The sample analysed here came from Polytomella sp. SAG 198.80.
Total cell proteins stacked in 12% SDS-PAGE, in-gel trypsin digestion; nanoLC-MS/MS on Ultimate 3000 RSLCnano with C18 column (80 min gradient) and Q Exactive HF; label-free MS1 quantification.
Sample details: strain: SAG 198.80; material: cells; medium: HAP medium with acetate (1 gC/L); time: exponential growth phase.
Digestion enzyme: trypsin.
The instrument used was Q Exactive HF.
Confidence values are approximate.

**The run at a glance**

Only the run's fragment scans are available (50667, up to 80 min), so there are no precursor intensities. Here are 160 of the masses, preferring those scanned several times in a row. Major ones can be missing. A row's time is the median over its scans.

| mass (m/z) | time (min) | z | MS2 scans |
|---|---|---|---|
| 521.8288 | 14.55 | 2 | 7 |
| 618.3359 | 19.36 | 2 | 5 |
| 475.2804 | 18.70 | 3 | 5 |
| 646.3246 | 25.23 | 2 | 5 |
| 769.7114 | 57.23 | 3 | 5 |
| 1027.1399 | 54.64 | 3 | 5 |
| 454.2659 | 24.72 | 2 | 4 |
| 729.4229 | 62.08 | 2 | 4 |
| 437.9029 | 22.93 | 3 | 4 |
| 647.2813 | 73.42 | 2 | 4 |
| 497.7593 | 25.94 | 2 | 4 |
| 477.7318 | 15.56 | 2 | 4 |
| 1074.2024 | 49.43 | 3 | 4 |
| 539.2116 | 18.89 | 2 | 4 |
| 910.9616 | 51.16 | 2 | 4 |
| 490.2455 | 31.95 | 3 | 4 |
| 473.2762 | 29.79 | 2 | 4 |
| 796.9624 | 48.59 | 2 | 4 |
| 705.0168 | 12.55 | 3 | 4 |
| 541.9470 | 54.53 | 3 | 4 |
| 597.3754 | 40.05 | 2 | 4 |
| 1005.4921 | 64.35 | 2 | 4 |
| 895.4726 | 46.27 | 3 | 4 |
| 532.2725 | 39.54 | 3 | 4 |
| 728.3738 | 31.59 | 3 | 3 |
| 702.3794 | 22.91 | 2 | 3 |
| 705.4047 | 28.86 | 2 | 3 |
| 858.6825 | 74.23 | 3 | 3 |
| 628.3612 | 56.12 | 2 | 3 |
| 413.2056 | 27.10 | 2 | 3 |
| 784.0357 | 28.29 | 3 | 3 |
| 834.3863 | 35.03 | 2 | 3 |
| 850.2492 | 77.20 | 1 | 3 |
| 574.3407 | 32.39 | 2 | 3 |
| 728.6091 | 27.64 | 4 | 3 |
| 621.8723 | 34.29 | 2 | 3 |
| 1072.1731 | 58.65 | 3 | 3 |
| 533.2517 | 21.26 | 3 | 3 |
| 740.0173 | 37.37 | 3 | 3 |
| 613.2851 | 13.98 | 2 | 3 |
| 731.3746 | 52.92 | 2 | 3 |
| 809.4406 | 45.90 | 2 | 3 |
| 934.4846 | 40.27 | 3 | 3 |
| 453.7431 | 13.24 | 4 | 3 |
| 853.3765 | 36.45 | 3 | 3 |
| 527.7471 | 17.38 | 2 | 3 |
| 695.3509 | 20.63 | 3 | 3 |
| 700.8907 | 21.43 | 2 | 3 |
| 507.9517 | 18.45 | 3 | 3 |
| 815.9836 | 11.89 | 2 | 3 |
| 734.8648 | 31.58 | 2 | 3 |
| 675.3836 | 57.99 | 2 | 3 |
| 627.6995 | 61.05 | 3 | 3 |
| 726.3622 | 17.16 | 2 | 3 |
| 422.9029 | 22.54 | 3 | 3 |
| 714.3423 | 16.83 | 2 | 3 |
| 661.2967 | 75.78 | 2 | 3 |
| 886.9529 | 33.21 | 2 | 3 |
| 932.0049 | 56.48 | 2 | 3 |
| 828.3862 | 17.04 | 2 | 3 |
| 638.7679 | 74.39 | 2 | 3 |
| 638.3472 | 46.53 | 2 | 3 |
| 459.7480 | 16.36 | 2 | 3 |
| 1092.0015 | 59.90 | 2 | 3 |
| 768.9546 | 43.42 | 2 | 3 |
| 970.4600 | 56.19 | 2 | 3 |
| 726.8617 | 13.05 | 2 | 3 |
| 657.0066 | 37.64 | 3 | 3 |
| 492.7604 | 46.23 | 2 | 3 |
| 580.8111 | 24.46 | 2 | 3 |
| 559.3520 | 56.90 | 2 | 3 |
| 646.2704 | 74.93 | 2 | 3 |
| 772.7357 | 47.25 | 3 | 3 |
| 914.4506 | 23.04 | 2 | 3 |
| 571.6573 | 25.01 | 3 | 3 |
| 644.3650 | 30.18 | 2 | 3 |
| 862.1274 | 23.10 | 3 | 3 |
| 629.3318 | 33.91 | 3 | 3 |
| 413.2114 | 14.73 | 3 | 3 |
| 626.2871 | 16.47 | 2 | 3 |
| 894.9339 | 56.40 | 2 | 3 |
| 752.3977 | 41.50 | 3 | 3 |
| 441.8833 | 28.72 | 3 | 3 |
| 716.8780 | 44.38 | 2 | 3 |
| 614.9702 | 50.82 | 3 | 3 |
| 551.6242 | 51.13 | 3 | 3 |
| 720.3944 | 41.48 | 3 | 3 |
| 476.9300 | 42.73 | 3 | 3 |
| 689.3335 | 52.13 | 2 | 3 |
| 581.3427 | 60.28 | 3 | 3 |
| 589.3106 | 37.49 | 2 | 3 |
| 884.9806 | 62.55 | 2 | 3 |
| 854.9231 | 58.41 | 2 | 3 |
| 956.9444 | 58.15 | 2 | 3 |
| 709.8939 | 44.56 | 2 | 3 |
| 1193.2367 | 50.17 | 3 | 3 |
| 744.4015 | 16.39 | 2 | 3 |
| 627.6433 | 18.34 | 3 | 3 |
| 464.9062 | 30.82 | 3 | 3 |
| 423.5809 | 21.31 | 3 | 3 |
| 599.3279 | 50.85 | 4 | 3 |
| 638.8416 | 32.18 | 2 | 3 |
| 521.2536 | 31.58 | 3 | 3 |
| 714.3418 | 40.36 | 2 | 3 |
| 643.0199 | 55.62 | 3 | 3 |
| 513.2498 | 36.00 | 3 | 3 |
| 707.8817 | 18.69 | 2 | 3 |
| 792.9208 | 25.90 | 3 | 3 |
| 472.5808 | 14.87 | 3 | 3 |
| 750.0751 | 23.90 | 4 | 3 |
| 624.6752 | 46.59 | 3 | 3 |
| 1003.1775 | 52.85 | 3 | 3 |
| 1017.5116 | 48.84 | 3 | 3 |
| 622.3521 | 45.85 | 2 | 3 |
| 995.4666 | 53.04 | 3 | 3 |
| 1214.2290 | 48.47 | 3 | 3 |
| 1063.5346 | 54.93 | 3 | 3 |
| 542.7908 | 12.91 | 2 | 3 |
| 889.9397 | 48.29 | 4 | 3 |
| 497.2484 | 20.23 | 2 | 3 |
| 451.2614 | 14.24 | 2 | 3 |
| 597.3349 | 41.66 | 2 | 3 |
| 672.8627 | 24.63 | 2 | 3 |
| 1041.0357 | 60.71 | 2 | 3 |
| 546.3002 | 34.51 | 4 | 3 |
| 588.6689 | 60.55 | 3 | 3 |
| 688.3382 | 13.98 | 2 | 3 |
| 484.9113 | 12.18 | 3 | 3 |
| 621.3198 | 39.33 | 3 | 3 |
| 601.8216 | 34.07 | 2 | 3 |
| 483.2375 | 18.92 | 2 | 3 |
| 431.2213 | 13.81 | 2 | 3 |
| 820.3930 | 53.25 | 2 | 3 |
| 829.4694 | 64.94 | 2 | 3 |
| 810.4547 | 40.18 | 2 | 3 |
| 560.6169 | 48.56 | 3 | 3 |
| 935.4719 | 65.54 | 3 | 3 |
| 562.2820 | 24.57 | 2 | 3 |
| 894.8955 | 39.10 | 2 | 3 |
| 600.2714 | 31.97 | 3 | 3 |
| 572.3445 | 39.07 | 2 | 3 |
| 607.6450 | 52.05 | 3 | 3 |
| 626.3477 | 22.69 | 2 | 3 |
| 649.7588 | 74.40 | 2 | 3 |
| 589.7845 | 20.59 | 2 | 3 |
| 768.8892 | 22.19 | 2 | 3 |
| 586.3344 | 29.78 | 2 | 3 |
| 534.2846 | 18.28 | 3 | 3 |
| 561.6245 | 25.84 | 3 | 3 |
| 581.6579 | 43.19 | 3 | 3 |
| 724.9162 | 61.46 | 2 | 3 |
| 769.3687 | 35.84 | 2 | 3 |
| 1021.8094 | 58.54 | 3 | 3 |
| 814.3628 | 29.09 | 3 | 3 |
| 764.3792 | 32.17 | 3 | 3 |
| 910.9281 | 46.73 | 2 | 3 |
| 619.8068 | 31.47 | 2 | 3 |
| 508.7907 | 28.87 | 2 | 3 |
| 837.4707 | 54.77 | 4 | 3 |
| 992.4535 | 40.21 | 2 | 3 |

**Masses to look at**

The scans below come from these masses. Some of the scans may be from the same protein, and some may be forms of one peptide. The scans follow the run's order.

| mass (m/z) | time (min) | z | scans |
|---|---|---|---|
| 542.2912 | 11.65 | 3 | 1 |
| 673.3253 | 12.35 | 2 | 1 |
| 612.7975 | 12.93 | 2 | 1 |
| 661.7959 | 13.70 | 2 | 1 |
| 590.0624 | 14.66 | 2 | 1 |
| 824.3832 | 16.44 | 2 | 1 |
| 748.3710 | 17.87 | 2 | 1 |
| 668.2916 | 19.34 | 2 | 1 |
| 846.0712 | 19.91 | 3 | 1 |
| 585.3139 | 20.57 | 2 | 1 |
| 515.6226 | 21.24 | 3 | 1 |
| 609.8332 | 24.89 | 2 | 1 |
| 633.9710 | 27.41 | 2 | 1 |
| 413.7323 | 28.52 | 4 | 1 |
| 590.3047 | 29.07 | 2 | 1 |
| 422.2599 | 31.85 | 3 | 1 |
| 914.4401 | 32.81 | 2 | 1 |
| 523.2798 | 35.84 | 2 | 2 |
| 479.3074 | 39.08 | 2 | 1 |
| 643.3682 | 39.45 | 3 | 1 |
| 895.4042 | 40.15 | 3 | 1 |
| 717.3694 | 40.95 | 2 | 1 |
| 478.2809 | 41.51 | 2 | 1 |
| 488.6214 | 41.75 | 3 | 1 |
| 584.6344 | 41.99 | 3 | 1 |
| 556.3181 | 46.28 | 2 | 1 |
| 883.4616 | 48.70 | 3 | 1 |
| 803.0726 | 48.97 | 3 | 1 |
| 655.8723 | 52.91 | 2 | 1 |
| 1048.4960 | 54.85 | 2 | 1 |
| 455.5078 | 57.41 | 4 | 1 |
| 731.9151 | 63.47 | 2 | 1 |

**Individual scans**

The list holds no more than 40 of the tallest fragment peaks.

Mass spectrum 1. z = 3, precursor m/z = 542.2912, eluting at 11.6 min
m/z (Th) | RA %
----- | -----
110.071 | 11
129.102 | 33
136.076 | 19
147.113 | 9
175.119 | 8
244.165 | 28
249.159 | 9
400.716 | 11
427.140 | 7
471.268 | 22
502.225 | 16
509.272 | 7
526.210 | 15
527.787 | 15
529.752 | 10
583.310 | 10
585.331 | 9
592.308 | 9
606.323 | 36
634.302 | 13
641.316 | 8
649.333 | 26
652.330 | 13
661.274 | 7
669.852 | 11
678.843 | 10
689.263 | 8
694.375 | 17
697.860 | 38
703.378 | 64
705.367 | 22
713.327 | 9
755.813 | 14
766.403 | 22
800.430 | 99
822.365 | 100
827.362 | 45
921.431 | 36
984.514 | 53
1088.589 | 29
Assignments: 129.10: a_2, 136.08: immonium Y, 147.11: y_1, 400.72: y_8++, 509.27: y_5, 606.32: y_6, 703.38: y_7, 800.43: y_8, 984.51: y_10
Plausible peptides:
1) GVQEVKPSPPPAGAYK - 90%
Protein: Uncharacterized protein (PPAR00522_LOCUS188, A0A6U0TD06, Polytomella parva)

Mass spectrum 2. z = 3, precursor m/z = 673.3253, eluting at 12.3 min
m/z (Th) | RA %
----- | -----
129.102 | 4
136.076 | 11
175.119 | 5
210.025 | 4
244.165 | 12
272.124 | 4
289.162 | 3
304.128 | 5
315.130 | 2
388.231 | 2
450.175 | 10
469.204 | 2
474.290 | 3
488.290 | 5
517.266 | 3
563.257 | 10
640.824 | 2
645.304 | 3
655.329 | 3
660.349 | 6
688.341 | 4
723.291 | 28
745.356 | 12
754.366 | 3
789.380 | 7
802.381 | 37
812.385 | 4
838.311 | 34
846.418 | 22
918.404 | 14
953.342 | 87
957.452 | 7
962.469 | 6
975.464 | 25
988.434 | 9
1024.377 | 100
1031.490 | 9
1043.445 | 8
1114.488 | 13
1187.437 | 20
Assignments: 175.12: y_1, 289.16: y_3, 388.23: y_4, 517.27: y_5, 688.34: y_7, 745.36: y_8, 802.38: y_9, 988.43: y_11
Plausible peptides:
1) ALLKDATEEGGEGGGNEVGGR isolated at M+2 - 90%
Protein: Clp ATPase C-terminal domain-containing protein (PPAR00522_LOCUS21883, A0A7S0VM34, Polytomella parva)

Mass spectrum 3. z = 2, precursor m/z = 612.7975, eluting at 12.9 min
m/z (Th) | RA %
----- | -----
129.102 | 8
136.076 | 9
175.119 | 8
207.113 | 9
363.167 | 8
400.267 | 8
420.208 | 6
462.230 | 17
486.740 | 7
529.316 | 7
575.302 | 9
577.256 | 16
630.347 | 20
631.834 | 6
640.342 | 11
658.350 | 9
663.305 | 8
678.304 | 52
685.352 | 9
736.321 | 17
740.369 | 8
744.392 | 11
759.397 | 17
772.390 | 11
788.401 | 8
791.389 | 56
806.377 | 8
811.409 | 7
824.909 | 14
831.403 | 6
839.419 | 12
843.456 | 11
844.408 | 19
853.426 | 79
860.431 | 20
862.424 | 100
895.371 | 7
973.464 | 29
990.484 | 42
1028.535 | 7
Assignments: 136.08: immonium Y, 175.12: y_1, 207.11: a_2, 363.17: b_3, 462.23: y_4, 486.74: y_9-H2O++, 577.26: y_5, 678.30: y_6, 791.39: y_7, 844.41: y_8-H2O, 862.42: y_8, 973.46: y_9-NH3, 990.48: y_9
Plausible peptides:
1) AYQALTDEASR - 99%
Protein: J domain-containing protein (PPAR00522_LOCUS2560, A0A7S0YEK2, Polytomella parva)

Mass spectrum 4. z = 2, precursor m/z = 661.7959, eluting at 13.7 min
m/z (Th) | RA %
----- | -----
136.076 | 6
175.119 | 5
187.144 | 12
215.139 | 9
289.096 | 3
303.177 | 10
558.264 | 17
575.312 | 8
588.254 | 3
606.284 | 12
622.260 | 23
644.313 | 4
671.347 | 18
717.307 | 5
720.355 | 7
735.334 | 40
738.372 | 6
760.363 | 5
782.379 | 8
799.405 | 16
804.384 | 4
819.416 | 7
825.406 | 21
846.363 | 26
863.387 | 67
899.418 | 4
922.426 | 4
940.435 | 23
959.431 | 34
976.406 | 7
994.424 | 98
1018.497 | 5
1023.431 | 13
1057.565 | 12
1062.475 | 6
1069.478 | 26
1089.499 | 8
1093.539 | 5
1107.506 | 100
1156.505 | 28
Assignments: 136.08: immonium Y, 175.12: y_1, 575.31: y_5, 720.36: y_6-H2O, 738.37: y_6, 825.41: y_7, 922.43: y_8-H2O, 940.44: y_8, 1069.48: y_9, 1156.51: y_10
Plausible peptides:
1) YSEDSYTEAVR isolated at M+3 - 99%
Protein: Uncharacterized protein (PPAR00522_LOCUS7560, A0A7S0UX95, Polytomella parva)

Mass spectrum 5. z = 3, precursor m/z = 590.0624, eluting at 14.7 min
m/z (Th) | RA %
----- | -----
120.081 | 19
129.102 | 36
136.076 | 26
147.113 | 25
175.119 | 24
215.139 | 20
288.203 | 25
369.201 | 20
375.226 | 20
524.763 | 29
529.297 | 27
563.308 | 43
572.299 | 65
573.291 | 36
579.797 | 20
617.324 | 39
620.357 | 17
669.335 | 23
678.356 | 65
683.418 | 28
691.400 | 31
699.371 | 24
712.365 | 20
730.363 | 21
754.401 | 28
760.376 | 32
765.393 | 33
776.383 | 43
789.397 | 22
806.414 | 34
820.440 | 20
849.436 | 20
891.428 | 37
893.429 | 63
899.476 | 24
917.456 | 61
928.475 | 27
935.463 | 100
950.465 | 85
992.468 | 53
Assignments: no ion series assigned
Plausible peptides: not identified

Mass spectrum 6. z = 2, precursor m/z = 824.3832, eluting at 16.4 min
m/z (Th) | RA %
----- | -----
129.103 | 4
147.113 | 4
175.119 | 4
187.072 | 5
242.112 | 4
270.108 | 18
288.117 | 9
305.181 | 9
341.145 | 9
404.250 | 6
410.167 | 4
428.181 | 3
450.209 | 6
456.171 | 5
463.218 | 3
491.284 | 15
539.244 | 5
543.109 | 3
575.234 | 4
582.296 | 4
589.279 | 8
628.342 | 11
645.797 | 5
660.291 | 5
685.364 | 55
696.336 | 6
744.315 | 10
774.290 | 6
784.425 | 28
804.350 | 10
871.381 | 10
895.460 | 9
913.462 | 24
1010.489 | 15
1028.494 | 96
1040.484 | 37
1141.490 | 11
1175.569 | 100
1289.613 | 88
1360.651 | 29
Assignments: 129.10: y_1-H2O, 147.11: y_1, 187.07: b_2, 270.11: b_3-H2O, 288.12: b_3, 305.18: y_3, 341.15: b_4-H2O, 404.25: y_4, 456.17: b_5-NH3, 491.28: y_5, 628.34: y_6, 685.36: y_7, 784.43: y_8, 895.46: y_9-H2O, 1010.49: y_10-H2O, 1028.49: y_10, 1175.57: y_11, 1289.61: y_12, 1360.65: y_13
Plausible peptides:
1) DATANFDEVGHSVSAK - 99%
Protein: Cytochrome b5 heme-binding domain-containing protein (PPAR00522_LOCUS2311, A0A7S0ULC0, Polytomella parva)

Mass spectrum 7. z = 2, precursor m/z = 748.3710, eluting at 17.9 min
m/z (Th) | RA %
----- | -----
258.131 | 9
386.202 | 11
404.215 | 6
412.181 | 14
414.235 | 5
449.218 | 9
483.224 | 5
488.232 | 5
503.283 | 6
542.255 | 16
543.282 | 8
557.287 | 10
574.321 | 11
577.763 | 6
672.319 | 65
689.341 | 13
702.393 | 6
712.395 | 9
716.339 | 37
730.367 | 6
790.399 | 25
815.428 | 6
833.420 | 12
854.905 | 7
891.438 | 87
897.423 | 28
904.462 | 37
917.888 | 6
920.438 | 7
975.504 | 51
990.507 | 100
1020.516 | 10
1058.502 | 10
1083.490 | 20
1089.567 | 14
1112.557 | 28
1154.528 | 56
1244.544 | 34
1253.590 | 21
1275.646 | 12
Assignments: no ion series assigned
Plausible peptides: none found

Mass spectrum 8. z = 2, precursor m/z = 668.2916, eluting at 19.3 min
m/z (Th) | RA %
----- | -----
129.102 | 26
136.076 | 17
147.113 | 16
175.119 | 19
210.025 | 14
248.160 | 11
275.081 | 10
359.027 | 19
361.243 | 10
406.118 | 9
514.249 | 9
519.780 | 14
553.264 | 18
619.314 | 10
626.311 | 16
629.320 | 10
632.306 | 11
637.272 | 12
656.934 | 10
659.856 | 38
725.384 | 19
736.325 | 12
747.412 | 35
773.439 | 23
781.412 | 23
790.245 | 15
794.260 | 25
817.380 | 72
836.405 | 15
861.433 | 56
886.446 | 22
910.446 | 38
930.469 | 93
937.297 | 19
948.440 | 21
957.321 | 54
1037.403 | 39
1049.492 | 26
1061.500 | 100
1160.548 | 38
Assignments: 136.08: immonium Y, 175.12: y_1, 275.08: b_2, 406.12: b_3, 553.26: y_4, 817.38: y_6, 930.47: y_7, 1061.50: y_8
Plausible peptides:
1) NC[+57.0215]MITYTNYR - 99%
Protein: Squalene cyclase C-terminal domain-containing protein (PPAR00522_LOCUS6557, A0A7S0URT6, Polytomella parva)

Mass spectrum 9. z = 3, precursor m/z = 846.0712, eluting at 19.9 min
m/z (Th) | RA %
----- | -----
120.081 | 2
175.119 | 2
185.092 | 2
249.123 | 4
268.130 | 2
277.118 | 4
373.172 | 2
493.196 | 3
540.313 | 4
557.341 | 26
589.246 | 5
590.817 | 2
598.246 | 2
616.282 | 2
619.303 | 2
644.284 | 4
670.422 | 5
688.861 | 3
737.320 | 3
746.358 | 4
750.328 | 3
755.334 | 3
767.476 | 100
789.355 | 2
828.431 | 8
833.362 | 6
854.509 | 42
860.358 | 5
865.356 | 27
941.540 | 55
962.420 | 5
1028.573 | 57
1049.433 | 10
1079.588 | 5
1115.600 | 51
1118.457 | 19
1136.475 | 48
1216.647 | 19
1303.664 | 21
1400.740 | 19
Assignments: 120.08: immonium F, 175.12: y_1, 185.09: int(PS), 249.12: a_2, 277.12: b_2, 373.17: int(KED), 493.20: b_4, 540.31: y_5-NH3, 557.34: y_5, 670.42: y_6, 750.33: b_6, 767.48: y_7, 854.51: y_8, 865.36: b_7, 941.54: y_9, 962.42: b_8, 1028.57: y_10, 1049.43: b_9, 1115.60: y_11, 1118.46: b_10-H2O, 1136.48: b_10, 1216.65: y_12, 1400.74: y_14
Plausible peptides:
1) FESEKEDPSSPSTSSSSPLPLTAR - 99%
Protein: Uncharacterized protein (PPAR00522_LOCUS7560, A0A7S0UX95, Polytomella parva)

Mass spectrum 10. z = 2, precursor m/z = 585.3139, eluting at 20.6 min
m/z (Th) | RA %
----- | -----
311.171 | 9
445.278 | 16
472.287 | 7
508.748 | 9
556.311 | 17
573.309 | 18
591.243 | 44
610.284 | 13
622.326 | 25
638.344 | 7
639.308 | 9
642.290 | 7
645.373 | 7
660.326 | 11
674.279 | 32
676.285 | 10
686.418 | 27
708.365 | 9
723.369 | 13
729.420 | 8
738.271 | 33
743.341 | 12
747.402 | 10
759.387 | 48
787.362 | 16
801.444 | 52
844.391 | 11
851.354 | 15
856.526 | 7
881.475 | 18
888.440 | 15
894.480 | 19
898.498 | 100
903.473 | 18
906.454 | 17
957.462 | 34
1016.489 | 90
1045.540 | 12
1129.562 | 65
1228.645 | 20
Assignments: 642.29: y_5, 743.34: y_6, 844.39: y_7, 957.46: y_8
Plausible peptides:
1) LVLTTAYTC[+57.0215]K - 90%
Protein: 50S ribosomal protein L22, chloroplastic (PPAR00522_LOCUS13669, A0A7S0V2L0, Polytomella parva)

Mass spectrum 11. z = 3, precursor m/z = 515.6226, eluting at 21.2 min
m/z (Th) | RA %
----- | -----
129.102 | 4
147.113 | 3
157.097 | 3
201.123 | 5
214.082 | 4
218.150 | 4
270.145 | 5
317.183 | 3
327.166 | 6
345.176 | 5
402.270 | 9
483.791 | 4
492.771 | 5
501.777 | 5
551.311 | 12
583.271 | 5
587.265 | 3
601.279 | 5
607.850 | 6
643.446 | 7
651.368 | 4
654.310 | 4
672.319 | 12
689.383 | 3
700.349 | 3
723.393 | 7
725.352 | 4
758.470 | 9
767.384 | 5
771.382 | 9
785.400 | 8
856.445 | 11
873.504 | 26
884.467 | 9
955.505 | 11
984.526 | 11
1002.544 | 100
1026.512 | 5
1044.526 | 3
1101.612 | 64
Assignments: 129.10: y_1-H2O, 147.11: y_1, 201.12: y_2-NH3, 218.15: y_2, 402.27: y_4, 583.27: b_5-H2O, 601.28: b_5, 654.31: b_6-H2O, 672.32: b_6, 758.47: y_7, 767.38: b_7-H2O, 785.40: b_7, 884.47: b_8
Plausible peptides:
1) TNAQWALVKELAAK isolated at M+2 - 85%
Protein: DNA mismatch repair proteins mutS family domain-containing protein (PPAR00522_LOCUS19065, A0A7S0VJ98, Polytomella parva)

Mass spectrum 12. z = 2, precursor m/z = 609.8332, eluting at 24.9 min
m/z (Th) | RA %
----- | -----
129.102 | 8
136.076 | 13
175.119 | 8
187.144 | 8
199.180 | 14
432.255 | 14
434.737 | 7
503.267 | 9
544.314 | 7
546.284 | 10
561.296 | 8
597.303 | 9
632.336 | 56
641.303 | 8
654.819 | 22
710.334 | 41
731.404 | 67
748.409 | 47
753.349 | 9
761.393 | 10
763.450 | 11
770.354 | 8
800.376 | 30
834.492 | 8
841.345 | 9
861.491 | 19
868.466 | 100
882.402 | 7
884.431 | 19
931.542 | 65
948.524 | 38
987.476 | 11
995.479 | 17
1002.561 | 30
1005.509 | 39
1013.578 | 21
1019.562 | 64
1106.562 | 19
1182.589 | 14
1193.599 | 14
Assignments: 175.12: y_1, 544.31: y_5, 748.41: y_7, 861.49: y_8, 948.52: y_9, 1019.56: y_10
Plausible peptides:
1) AQASIGFGNVVR - 99%
Protein: Clp ATPase C-terminal domain-containing protein (PPAR00522_LOCUS21883, A0A7S0VM34, Polytomella parva)

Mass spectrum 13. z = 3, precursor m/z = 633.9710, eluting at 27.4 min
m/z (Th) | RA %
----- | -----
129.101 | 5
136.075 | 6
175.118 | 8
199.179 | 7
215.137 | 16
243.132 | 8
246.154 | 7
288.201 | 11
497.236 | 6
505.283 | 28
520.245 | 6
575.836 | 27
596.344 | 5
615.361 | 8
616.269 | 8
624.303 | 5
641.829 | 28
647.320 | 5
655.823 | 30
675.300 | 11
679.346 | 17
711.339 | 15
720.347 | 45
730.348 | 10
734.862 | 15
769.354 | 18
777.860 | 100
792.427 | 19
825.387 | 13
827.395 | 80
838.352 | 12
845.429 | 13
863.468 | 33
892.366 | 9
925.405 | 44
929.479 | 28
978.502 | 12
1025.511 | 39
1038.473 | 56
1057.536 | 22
Assignments: 175.12: y_1, 641.83: y_11++, 679.35: y_6, 734.86: y_12++, 792.43: y_7, 929.48: y_8, 1057.54: y_9
Plausible peptides:
1) TSAGDWPQQHISGVFNR - 90%
Protein: Squalene cyclase C-terminal domain-containing protein (PPAR00522_LOCUS6557, A0A7S0URT6, Polytomella parva)

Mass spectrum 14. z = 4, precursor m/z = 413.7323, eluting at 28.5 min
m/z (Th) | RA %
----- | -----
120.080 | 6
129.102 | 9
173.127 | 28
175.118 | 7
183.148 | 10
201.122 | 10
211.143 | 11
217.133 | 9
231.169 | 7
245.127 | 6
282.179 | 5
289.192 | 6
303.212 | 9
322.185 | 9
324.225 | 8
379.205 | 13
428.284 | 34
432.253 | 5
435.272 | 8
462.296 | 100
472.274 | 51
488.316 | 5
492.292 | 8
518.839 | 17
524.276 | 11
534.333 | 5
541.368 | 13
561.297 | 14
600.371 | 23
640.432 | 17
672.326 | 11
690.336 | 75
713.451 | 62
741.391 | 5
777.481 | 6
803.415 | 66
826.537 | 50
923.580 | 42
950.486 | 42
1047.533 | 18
Assignments: 120.08: immonium F, 175.12: y_1, 303.21: y_2, 322.19: int(AHL), 324.23: int(LIP), 379.21: b_4, 432.25: y_3, 435.27: int(AHLI), 492.29: b_5, 524.28: y_8++, 561.30: y_4, 672.33: y_5-H2O, 690.34: y_5, 741.39: y_12++, 803.42: y_6, 950.49: y_7, 1047.53: y_8
Plausible peptides:
1) AVAHLIPFIEEEKR - 99%
Protein: Methionine synthase (PPAR00522_LOCUS3576, A0A7S0UST1, Polytomella parva)

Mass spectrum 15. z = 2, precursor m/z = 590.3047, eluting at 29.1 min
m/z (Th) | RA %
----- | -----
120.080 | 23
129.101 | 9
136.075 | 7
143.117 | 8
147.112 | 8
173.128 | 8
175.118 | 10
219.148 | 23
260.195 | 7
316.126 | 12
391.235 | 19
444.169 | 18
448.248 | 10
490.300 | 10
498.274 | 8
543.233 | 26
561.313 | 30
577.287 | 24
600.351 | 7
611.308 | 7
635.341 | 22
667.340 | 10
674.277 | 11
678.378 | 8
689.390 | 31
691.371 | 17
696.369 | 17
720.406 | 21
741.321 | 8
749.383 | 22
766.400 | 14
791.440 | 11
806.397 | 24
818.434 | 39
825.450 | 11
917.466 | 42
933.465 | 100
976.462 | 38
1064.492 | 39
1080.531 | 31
Assignments: 120.08: immonium F, 129.10: y_1-H2O, 147.11: y_1, 219.15: a_2, 260.20: y_2, 391.24: y_3, 444.17: int(DEAQ), 490.30: y_4, 689.39: y_6, 818.43: y_7, 933.47: y_8, 1080.53: y_9
Plausible peptides:
1) VFDEAQVMLK - 99%
Protein: Methionine synthase (PPAR00522_LOCUS3576, A0A7S0UST1, Polytomella parva)

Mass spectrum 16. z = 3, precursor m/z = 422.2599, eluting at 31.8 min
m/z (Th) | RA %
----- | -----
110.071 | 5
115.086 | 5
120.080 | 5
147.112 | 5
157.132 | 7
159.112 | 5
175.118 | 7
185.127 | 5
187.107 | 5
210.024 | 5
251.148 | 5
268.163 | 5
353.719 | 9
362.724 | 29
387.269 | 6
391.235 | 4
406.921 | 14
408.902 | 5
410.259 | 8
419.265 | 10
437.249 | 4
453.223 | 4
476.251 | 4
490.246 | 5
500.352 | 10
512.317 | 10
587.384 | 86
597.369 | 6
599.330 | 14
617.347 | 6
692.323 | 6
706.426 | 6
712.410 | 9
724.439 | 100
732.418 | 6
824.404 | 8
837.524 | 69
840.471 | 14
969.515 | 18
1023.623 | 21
Assignments: 110.07: immonium H, 115.09: a_2, 159.11: int(VS-CO), 175.12: y_1, 187.11: int(VS), 251.15: int(LH), 353.72: y_6-H2O++, 362.72: y_6++, 387.27: y_3, 410.26: y_7-H2O++, 419.27: y_7++, 437.25: int(SVLH), 500.35: y_4, 512.32: y_9++, 587.38: y_5, 597.37: y_11++, 706.43: y_6-H2O, 724.44: y_6, 837.52: y_7, 1023.62: y_9
Plausible peptides:
1) AAVSVLHSLVLR - 99%
Protein: Uncharacterized protein (PPAR00522_LOCUS7560, A0A7S0UX95, Polytomella parva)
Likely co-fragmented peptide: LALEQLHAMIK (3+), giving 147.11: y_1, 185.13: b_2, 391.24: y_3, 599.33: y_5, 712.41: y_6, 840.47: y_7, 969.52: y_8

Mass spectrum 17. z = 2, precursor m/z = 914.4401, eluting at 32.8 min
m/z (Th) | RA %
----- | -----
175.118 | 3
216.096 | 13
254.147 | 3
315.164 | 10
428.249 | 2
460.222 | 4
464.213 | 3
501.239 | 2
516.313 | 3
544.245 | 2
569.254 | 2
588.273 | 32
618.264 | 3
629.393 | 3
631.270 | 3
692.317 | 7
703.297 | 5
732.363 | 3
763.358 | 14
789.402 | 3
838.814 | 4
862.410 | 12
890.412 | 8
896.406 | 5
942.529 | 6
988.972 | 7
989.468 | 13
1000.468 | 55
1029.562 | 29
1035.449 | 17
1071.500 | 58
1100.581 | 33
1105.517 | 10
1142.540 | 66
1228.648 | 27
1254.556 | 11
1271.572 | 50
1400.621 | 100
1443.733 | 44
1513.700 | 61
Assignments: 175.12: y_1, 216.10: b_2, 315.16: b_3, 428.25: b_4, 501.24: y_3, 588.27: y_4, 703.30: y_5, 862.41: y_15-NH3++, 896.41: y_7-NH3, 1000.47: y_8, 1071.50: y_9, 1142.54: y_10, 1254.56: y_11-NH3, 1271.57: y_11, 1400.62: y_12, 1513.70: y_13
Plausible peptides:
1) SQVIEEAASPLDSYYR - 99%
Protein: Squalene cyclase C-terminal domain-containing protein (PPAR00522_LOCUS6557, A0A7S0URT6, Polytomella parva)

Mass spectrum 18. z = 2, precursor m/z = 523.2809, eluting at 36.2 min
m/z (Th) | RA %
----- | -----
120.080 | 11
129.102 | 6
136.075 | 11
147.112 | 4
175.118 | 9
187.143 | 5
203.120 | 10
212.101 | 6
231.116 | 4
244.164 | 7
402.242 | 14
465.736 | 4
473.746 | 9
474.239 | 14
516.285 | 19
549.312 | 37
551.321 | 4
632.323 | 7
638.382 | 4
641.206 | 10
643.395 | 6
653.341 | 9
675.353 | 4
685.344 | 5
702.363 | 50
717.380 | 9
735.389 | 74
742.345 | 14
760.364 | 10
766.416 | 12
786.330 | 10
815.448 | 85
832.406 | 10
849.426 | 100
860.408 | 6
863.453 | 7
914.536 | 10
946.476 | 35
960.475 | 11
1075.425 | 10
Assignments: 175.12: y_1, 203.12: a_2, 231.12: b_2, 402.24: y_3, 516.29: y_4, 685.34: y_5-NH3, 702.36: y_5, 815.45: y_6
Plausible peptides:
1) MVLWNLNR - 98%
Protein: Uncharacterized protein (PPAR00522_LOCUS17316, A0A7S0VAF5, Polytomella parva)

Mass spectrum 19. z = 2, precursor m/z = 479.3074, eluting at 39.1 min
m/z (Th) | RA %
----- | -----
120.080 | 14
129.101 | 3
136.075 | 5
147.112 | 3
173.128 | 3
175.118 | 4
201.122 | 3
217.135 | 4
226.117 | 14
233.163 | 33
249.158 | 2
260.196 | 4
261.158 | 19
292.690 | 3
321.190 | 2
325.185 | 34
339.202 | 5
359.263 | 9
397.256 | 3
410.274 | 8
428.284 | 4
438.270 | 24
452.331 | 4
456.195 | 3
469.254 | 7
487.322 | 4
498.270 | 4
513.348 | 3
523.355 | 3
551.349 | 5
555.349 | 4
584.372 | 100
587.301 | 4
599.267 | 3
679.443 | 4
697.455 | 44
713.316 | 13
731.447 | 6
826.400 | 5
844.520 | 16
Assignments: 120.08: immonium F, 129.10: y_1-H2O, 147.11: y_1, 226.12: int(PQ), 233.16: a_2, 260.20: y_2, 261.16: b_2, 292.69: y_5++, 325.19: int(PQV), 339.20: int(LPQ), 359.26: y_3, 438.27: int(LPQV), 487.32: y_4, 584.37: y_5, 697.46: y_6, 844.52: y_7
Plausible peptides:
1) LFLPQVIK - 99%
Protein: Methionine synthase (PPAR00522_LOCUS3576, A0A7S0UST1, Polytomella parva)

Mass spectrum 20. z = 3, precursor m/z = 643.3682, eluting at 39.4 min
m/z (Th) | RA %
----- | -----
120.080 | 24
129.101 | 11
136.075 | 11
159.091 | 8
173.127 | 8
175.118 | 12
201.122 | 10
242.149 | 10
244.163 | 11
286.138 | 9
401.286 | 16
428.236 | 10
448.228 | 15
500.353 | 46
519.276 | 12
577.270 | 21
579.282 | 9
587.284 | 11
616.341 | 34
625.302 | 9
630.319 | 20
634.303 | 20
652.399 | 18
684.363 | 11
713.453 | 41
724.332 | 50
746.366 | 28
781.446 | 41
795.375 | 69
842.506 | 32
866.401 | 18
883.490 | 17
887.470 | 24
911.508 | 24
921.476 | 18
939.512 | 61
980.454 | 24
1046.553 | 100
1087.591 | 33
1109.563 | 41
Assignments: 120.08: immonium F, 173.13: a_2, 175.12: y_1, 201.12: b_2, 401.29: y_3, 500.35: y_4, 630.32: y_11-NH3++, 652.40: b_6, 713.45: y_6, 781.45: b_7, 842.51: y_7, 939.51: b_9
Plausible peptides:
1) ISRPVVETGFENVVLIR - 90%
Protein: Uncharacterized protein (PPAR00522_LOCUS17316, A0A7S0VAF5, Polytomella parva)

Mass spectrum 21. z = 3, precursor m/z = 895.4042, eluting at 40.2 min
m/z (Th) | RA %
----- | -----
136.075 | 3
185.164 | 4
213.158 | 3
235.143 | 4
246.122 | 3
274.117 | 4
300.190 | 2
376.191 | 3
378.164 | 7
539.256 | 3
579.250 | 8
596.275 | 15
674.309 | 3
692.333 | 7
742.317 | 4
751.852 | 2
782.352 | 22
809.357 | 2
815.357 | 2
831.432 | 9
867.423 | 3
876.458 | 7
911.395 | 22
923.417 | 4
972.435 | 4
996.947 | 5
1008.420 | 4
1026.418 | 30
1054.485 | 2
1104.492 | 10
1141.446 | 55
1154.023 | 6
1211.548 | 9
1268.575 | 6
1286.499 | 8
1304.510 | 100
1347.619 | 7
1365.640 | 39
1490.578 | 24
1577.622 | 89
Assignments: 136.08: immonium Y, 235.14: a_2, 378.16: b_3, 579.25: y_5, 674.31: b_6-H2O, 692.33: b_6, 751.85: y_14++, 809.36: y_15++, 876.46: y_8, 923.42: y_17++, 996.95: b_18++, 1104.49: y_20++, 1154.02: y_21++, 1211.55: y_22++, 1268.58: y_12, 1347.62: y_13-H2O, 1365.64: y_13
Plausible peptides:
1) VYDVTNFVEDHPGGYDAIIC[+57.0215]NTGK - 99%
Protein: Cytochrome b5 heme-binding domain-containing protein (PPAR00522_LOCUS2311, A0A7S0ULC0, Polytomella parva)
Likely co-fragmented peptide: LVSWYDNEWGYSNR (2+), giving 213.16: b_2, 300.19: b_3, 376.19: y_3, 539.26: y_4, 596.28: y_5, 782.35: y_6, 911.40: y_7

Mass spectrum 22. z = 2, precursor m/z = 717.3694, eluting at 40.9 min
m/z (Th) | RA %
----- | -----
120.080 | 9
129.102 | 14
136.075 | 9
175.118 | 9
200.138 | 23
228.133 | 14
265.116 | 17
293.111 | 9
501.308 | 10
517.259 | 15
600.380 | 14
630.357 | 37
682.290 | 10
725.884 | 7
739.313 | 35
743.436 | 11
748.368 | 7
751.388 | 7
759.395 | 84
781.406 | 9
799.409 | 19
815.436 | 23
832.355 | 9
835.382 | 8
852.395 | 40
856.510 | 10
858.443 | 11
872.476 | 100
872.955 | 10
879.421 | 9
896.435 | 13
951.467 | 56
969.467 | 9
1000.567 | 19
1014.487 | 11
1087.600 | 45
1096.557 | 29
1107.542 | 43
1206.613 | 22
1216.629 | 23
Assignments: 120.08: immonium F, 129.10: y_1-H2O, 200.14: a_2, 228.13: b_2, 517.26: y_9-NH3++, 682.29: y_5, 739.31: y_6, 835.38: y_7-NH3, 852.40: y_7, 951.47: y_8, 1107.54: y_10, 1206.61: y_11
Plausible peptides:
1) NIVGVVLGC[+57.0215]NNFK - 90%
Protein: Methionine synthase (PPAR00522_LOCUS3576, A0A7S0UST1, Polytomella parva)

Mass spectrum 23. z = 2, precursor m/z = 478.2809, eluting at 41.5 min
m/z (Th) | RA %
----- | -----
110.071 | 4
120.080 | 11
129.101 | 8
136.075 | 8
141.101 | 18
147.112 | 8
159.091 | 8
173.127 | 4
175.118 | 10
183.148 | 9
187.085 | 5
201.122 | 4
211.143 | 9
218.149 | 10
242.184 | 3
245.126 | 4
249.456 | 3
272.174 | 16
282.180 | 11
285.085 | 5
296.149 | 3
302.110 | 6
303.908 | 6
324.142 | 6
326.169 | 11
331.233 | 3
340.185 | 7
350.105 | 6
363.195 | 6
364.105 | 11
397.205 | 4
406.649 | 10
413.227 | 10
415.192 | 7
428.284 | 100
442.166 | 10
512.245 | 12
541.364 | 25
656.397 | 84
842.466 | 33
Assignments: 129.10: y_1-H2O, 147.11: y_1, 159.09: immonium W, 183.15: int(LP-CO), 201.12: y_2-NH3, 211.14: int(LP), 218.15: y_2, 272.17: a_2, 282.18: int(PLA), 302.11: int(WD), 326.17: int(DLP), 331.23: y_3, 413.23: y_7-NH3++, 415.19: b_3, 428.28: y_4, 512.25: int(WDLP), 541.36: y_5, 656.40: y_6, 842.47: y_7
Plausible peptides:
1) LWDLPLAK - 99%
Protein: Guanine nucleotide-binding protein subunit beta-like protein (PPAR00522_LOCUS19820, A0A7S0VJY1, Polytomella parva)

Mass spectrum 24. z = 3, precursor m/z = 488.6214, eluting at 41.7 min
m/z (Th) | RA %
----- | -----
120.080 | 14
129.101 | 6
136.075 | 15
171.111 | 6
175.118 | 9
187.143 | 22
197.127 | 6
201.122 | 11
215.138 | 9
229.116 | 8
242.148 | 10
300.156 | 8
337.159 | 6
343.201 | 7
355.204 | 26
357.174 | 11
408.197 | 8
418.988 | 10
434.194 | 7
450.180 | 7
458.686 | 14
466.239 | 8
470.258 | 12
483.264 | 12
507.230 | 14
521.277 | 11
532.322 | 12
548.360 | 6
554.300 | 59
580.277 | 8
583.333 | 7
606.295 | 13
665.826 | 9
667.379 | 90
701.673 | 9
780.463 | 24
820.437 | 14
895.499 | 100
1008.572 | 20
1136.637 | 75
Assignments: 129.10: y_1-H2O, 171.11: int(IG), 187.14: a_2, 197.13: b_2-H2O, 201.12: y_2-NH3, 215.14: b_2, 229.12: int(LD), 242.15: int(IGA), 337.16: int(AQH), 355.20: y_3, 357.17: int(GALD), 408.20: int(AQHA), 466.24: y_4-NH3, 483.26: y_4, 554.30: y_5, 667.38: y_6, 780.46: y_7, 895.50: y_8, 1008.57: y_9, 1136.64: y_11
Plausible peptides:
1) LTIGALDILAQHAK - 99%
Protein: PUA domain-containing protein (PPAR00522_LOCUS5753, A0A7S0UQT4, Polytomella parva)

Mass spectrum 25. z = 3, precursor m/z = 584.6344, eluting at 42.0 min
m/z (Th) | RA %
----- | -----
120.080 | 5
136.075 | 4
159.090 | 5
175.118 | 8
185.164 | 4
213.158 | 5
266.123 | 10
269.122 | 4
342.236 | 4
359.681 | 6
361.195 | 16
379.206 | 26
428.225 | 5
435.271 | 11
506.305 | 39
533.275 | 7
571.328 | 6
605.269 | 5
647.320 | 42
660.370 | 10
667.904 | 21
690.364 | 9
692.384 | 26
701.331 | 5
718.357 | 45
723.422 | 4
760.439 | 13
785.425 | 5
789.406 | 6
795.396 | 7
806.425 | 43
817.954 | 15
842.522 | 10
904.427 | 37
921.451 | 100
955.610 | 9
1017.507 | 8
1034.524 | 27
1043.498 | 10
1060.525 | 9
Assignments: 120.08: immonium F, 159.09: immonium W, 175.12: y_1, 266.12: b_2, 269.12: int(PGN), 359.68: b_7++, 361.20: b_3-H2O, 379.21: b_3, 435.27: y_3, 506.31: y_4, 533.28: b_5, 647.32: b_6, 690.36: a_7, 692.38: y_5, 701.33: b_7-NH3, 718.36: b_7, 806.43: y_6, 904.43: y_7-NH3, 921.45: y_7, 1017.51: y_8-NH3, 1034.52: y_8, 1043.50: b_10-NH3
Plausible peptides:
1) HQIPGNALDNWAFLR - 99%
Protein: Uncharacterized protein (PPAR00522_LOCUS5786, A0A7S0YCV2, Polytomella parva)

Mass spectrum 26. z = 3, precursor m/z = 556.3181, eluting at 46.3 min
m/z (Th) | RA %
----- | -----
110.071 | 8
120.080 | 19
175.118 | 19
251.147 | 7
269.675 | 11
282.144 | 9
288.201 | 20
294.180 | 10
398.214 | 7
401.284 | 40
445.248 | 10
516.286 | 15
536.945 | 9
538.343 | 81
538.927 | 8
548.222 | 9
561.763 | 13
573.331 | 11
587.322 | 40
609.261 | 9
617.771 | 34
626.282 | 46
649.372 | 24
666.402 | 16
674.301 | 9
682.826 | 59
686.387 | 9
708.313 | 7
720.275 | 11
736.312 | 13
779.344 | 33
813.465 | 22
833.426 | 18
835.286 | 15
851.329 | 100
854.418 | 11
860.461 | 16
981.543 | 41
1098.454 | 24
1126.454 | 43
Assignments: 175.12: y_1, 445.25: y_5, 516.29: y_6, 587.32: y_7, 686.39: y_8
Plausible peptides:
1) KPLDLLTAEVAAAAGAR - 90%
Protein: Uncharacterized protein (PPAR00522_LOCUS7560, A0A7S0UX95, Polytomella parva)

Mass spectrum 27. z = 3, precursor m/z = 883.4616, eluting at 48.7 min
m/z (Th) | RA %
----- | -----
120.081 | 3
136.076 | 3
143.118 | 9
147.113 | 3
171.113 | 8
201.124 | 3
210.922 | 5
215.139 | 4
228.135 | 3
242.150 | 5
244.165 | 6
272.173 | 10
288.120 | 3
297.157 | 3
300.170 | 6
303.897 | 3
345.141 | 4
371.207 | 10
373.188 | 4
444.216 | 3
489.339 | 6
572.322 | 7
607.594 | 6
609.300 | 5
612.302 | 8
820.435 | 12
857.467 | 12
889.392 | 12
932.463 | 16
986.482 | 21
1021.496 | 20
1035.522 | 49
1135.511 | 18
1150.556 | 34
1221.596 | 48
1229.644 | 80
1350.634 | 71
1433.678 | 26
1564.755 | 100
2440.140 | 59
Assignments: 143.12: a_2, 147.11: y_1, 171.11: b_2, 201.12: int(VT), 215.14: int(TL), 242.15: b_3, 288.12: int(ADT), 345.14: int(ADTG), 489.34: y_4, 820.44: y_7, 1035.52: y_10, 1150.56: y_11, 1221.60: y_12, 1350.63: y_13, 1564.76: y_15
Plausible peptides:
1) AVADTGALATLVTLEADGASSEDLKTK isolated at M+1 - 90%
Protein: Sperm-associated antigen 6 (PPAR00522_LOCUS18693, A0A7S0VEK3, Polytomella parva)

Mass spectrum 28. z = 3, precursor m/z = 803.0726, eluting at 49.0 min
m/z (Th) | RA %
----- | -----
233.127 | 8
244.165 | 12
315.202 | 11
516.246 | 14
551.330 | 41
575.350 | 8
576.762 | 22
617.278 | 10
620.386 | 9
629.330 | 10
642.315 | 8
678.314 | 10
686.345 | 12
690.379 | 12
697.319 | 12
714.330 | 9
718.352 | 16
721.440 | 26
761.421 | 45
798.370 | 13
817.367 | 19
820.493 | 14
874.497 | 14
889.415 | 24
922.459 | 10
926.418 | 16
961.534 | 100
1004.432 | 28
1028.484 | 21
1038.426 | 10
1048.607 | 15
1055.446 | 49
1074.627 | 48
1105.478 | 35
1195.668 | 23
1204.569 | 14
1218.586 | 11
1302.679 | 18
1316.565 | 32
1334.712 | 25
Assignments: 244.17: y_2, 315.20: y_3, 575.35: y_5, 576.76: b_10-H2O++, 686.35: a_6, 690.38: y_6, 697.32: b_6-NH3, 714.33: b_6, 761.42: y_7, 798.37: b_7-NH3, 874.50: y_8, 926.42: b_8-H2O, 961.53: y_9, 1055.45: b_9-H2O, 1074.63: y_10, 1316.57: b_11-NH3, 1334.71: y_12
Plausible peptides:
1) QQAEKETEEPYLSIADFIAPK - 99%
Protein: Methionine synthase (PPAR00522_LOCUS3576, A0A7S0UST1, Polytomella parva)

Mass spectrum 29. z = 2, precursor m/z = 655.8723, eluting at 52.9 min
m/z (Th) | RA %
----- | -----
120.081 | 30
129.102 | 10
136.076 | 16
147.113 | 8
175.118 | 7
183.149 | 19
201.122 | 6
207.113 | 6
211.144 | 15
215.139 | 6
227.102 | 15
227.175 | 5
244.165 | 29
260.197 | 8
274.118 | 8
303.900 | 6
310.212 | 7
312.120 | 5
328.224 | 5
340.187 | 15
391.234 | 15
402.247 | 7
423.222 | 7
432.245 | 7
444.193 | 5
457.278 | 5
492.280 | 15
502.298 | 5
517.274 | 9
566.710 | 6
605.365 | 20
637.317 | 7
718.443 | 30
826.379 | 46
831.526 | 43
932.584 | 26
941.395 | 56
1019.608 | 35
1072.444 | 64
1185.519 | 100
Assignments: 120.08: immonium F, 129.10: y_1-H2O, 147.11: y_1, 244.17: y_2, 274.12: b_3-H2O, 310.21: int(TLL-H2O), 328.22: int(TLL), 391.23: y_3, 492.28: y_4, 605.37: y_5, 718.44: y_6, 831.53: y_7, 932.58: y_8, 1019.61: y_9
Plausible peptides:
1) GSFSTLLLTFPK - 99%
Protein: EF-hand domain-containing protein (PPAR00522_LOCUS5958, A0A7S0URI0, Polytomella parva)

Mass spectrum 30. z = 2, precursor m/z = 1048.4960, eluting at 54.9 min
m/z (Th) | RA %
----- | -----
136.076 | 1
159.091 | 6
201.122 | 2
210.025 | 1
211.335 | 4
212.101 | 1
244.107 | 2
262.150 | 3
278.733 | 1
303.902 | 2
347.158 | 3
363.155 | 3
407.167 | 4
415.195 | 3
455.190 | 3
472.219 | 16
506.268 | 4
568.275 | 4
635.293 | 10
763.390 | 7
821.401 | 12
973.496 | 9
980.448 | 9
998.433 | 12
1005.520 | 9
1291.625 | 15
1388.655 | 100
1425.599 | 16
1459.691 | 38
Assignments: 136.08: immonium Y, 159.09: immonium W, 201.12: a_2, 212.10: int(PN), 244.11: int(WG), 415.20: b_3, 455.19: int(PNEN), 472.22: b_4, 506.27: y_4, 568.28: int(PNENL), 635.29: b_5, 821.40: y_7, 1291.63: y_11, 1388.66: y_12, 1459.69: b_13
Plausible peptides:
1) DLWGYAPNENLSVEDMLK isolated at M+2 - 90%
Protein: Methionine synthase (PPAR00522_LOCUS3576, A0A7S0UST1, Polytomella parva)

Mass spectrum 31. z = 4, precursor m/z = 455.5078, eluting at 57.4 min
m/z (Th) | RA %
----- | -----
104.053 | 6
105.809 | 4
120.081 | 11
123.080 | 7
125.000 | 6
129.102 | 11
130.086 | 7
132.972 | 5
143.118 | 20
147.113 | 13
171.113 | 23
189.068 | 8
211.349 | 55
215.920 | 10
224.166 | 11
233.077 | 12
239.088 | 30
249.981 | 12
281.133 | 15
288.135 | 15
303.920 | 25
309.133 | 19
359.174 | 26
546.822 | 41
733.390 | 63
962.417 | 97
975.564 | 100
Assignments: no ion series assigned
Plausible peptides: no reliable match

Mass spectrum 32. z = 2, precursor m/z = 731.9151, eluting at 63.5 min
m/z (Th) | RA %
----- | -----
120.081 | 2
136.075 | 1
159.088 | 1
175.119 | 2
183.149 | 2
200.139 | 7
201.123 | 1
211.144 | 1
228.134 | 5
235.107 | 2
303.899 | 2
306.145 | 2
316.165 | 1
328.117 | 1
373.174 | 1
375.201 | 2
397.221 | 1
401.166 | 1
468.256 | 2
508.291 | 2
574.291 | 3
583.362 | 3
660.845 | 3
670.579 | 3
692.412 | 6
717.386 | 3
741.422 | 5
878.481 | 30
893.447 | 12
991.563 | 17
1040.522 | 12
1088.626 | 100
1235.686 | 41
Assignments: 120.08: immonium F, 136.08: immonium Y, 175.12: y_1, 183.15: int(PI-CO), 200.14: a_2, 211.14: int(PI), 228.13: b_2, 375.20: b_3, 397.22: int(PIW), 468.26: int(PIWA), 508.29: y_4, 692.41: y_6, 878.48: y_7, 991.56: y_8, 1088.63: y_9, 1235.69: y_10
Plausible peptides:
1) NIFPIWALGLYR - 99%
Protein: Squalene cyclase C-terminal domain-containing protein (PPAR00522_LOCUS6557, A0A7S0URT6, Polytomella parva)

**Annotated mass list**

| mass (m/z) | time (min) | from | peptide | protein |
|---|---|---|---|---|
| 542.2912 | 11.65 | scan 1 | GVQEVKPSPPPAGAYK | Uncharacterized protein (A0A6U0TD06) |
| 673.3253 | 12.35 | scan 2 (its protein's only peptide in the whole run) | ALLKDATEEGGEGGGNEVGGR isolated at M+2 | Clp ATPase C-terminal domain-containing protein (A0A7S0VM34) (rests on one peptide) |
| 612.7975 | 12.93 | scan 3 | AYQALTDEASR | J domain-containing protein (A0A7S0YEK2) |
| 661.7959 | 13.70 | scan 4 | YSEDSYTEAVR isolated at M+3 | Uncharacterized protein (A0A7S0UX95) |
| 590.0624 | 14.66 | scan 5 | unassigned | - |
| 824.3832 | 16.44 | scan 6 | DATANFDEVGHSVSAK | Cytochrome b5 heme-binding domain-containing protein (A0A7S0ULC0) |
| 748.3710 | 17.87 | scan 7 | unassigned | - |
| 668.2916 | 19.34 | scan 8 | NC[+57.0215]MITYTNYR | Squalene cyclase C-terminal domain-containing protein (A0A7S0URT6) |
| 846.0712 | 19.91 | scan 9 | FESEKEDPSSPSTSSSSPLPLTAR | Uncharacterized protein (A0A7S0UX95) |
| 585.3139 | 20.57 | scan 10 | LVLTTAYTC[+57.0215]K | 50S ribosomal protein L22, chloroplastic (A0A7S0V2L0) |
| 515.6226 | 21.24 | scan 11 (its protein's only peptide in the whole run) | TNAQWALVKELAAK isolated at M+2 | DNA mismatch repair proteins mutS family domain-containing protein (A0A7S0VJ98) (rests on one peptide) |
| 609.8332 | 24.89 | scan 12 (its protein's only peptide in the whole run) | AQASIGFGNVVR | Clp ATPase C-terminal domain-containing protein (A0A7S0VM34) (rests on one peptide) |
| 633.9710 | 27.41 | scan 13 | TSAGDWPQQHISGVFNR | Squalene cyclase C-terminal domain-containing protein (A0A7S0URT6) |
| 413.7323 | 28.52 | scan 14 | AVAHLIPFIEEEKR | Methionine synthase (A0A7S0UST1) |
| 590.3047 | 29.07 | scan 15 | VFDEAQVMLK | Methionine synthase (A0A7S0UST1) |
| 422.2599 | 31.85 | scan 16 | AAVSVLHSLVLR | Uncharacterized protein (A0A7S0UX95) |
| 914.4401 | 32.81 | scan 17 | SQVIEEAASPLDSYYR | Squalene cyclase C-terminal domain-containing protein (A0A7S0URT6) |
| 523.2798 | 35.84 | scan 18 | MVLWNLNR | Uncharacterized protein (A0A7S0VAF5) |
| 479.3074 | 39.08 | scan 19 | LFLPQVIK | Methionine synthase (A0A7S0UST1) |
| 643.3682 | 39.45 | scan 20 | ISRPVVETGFENVVLIR | Uncharacterized protein (A0A7S0VAF5) |
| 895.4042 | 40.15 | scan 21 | VYDVTNFVEDHPGGYDAIIC[+57.0215]NTGK | Cytochrome b5 heme-binding domain-containing protein (A0A7S0ULC0) |
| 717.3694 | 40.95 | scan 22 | NIVGVVLGC[+57.0215]NNFK | Methionine synthase (A0A7S0UST1) |
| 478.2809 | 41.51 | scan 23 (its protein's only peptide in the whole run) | LWDLPLAK | Guanine nucleotide-binding protein subunit beta-like protein (A0A7S0VJY1) (rests on one peptide) |
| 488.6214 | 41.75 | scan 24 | LTIGALDILAQHAK | PUA domain-containing protein (A0A7S0UQT4) |
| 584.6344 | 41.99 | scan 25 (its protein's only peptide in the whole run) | HQIPGNALDNWAFLR | Uncharacterized protein (A0A7S0YCV2) (rests on one peptide) |
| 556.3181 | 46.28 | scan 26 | KPLDLLTAEVAAAAGAR | Uncharacterized protein (A0A7S0UX95) |
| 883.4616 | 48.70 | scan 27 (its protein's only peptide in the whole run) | AVADTGALATLVTLEADGASSEDLKTK isolated at M+1 | Sperm-associated antigen 6 (A0A7S0VEK3) (rests on one peptide) |
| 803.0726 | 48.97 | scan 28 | QQAEKETEEPYLSIADFIAPK | Methionine synthase (A0A7S0UST1) |
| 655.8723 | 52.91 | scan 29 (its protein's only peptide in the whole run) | GSFSTLLLTFPK | EF-hand domain-containing protein (A0A7S0URI0) (rests on one peptide) |
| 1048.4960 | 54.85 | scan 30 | DLWGYAPNENLSVEDMLK isolated at M+2 | Methionine synthase (A0A7S0UST1) |
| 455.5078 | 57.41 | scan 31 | unassigned | - |
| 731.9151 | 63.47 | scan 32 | NIFPIWALGLYR | Squalene cyclase C-terminal domain-containing protein (A0A7S0URT6) |

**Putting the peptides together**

- Scans 2 and 12: 2 peptides of Clp ATPase C-terminal domain-containing protein (PPAR00522_LOCUS21883, A0A7S0VM34, Polytomella parva). These scans cover residues 545-556 and 573-593 of its 797 residues.
- Scans 4, 9, 16 and 26: 4 peptides of Uncharacterized protein (PPAR00522_LOCUS7560, A0A7S0UX95, Polytomella parva). These scans cover residues 90-113, 161-183 and 407-423 of its 524 residues.
- Scans 6 and 21: 2 peptides of Cytochrome b5 heme-binding domain-containing protein (PPAR00522_LOCUS2311, A0A7S0ULC0, Polytomella parva). These scans cover residues 29-68 of its 139 residues.
- Scans 8, 13, 17 and 32: 4 peptides of Squalene cyclase C-terminal domain-containing protein (PPAR00522_LOCUS6557, A0A7S0URT6, Polytomella parva). These scans cover residues 44-59 and 328-366 of its 375 residues.
- Scans 14, 15, 19, 22, 28 and 30: 6 peptides of Methionine synthase (PPAR00522_LOCUS3576, A0A7S0UST1, Polytomella parva). These scans cover residues 137-144, 152-165, 196-208, 418-427, 474-494 and 565-582 of its 680 residues.
- Scans 18 and 20: 2 peptides of Uncharacterized protein (PPAR00522_LOCUS17316, A0A7S0VAF5, Polytomella parva). These scans cover residues 97-113 and 136-143 of its 310 residues.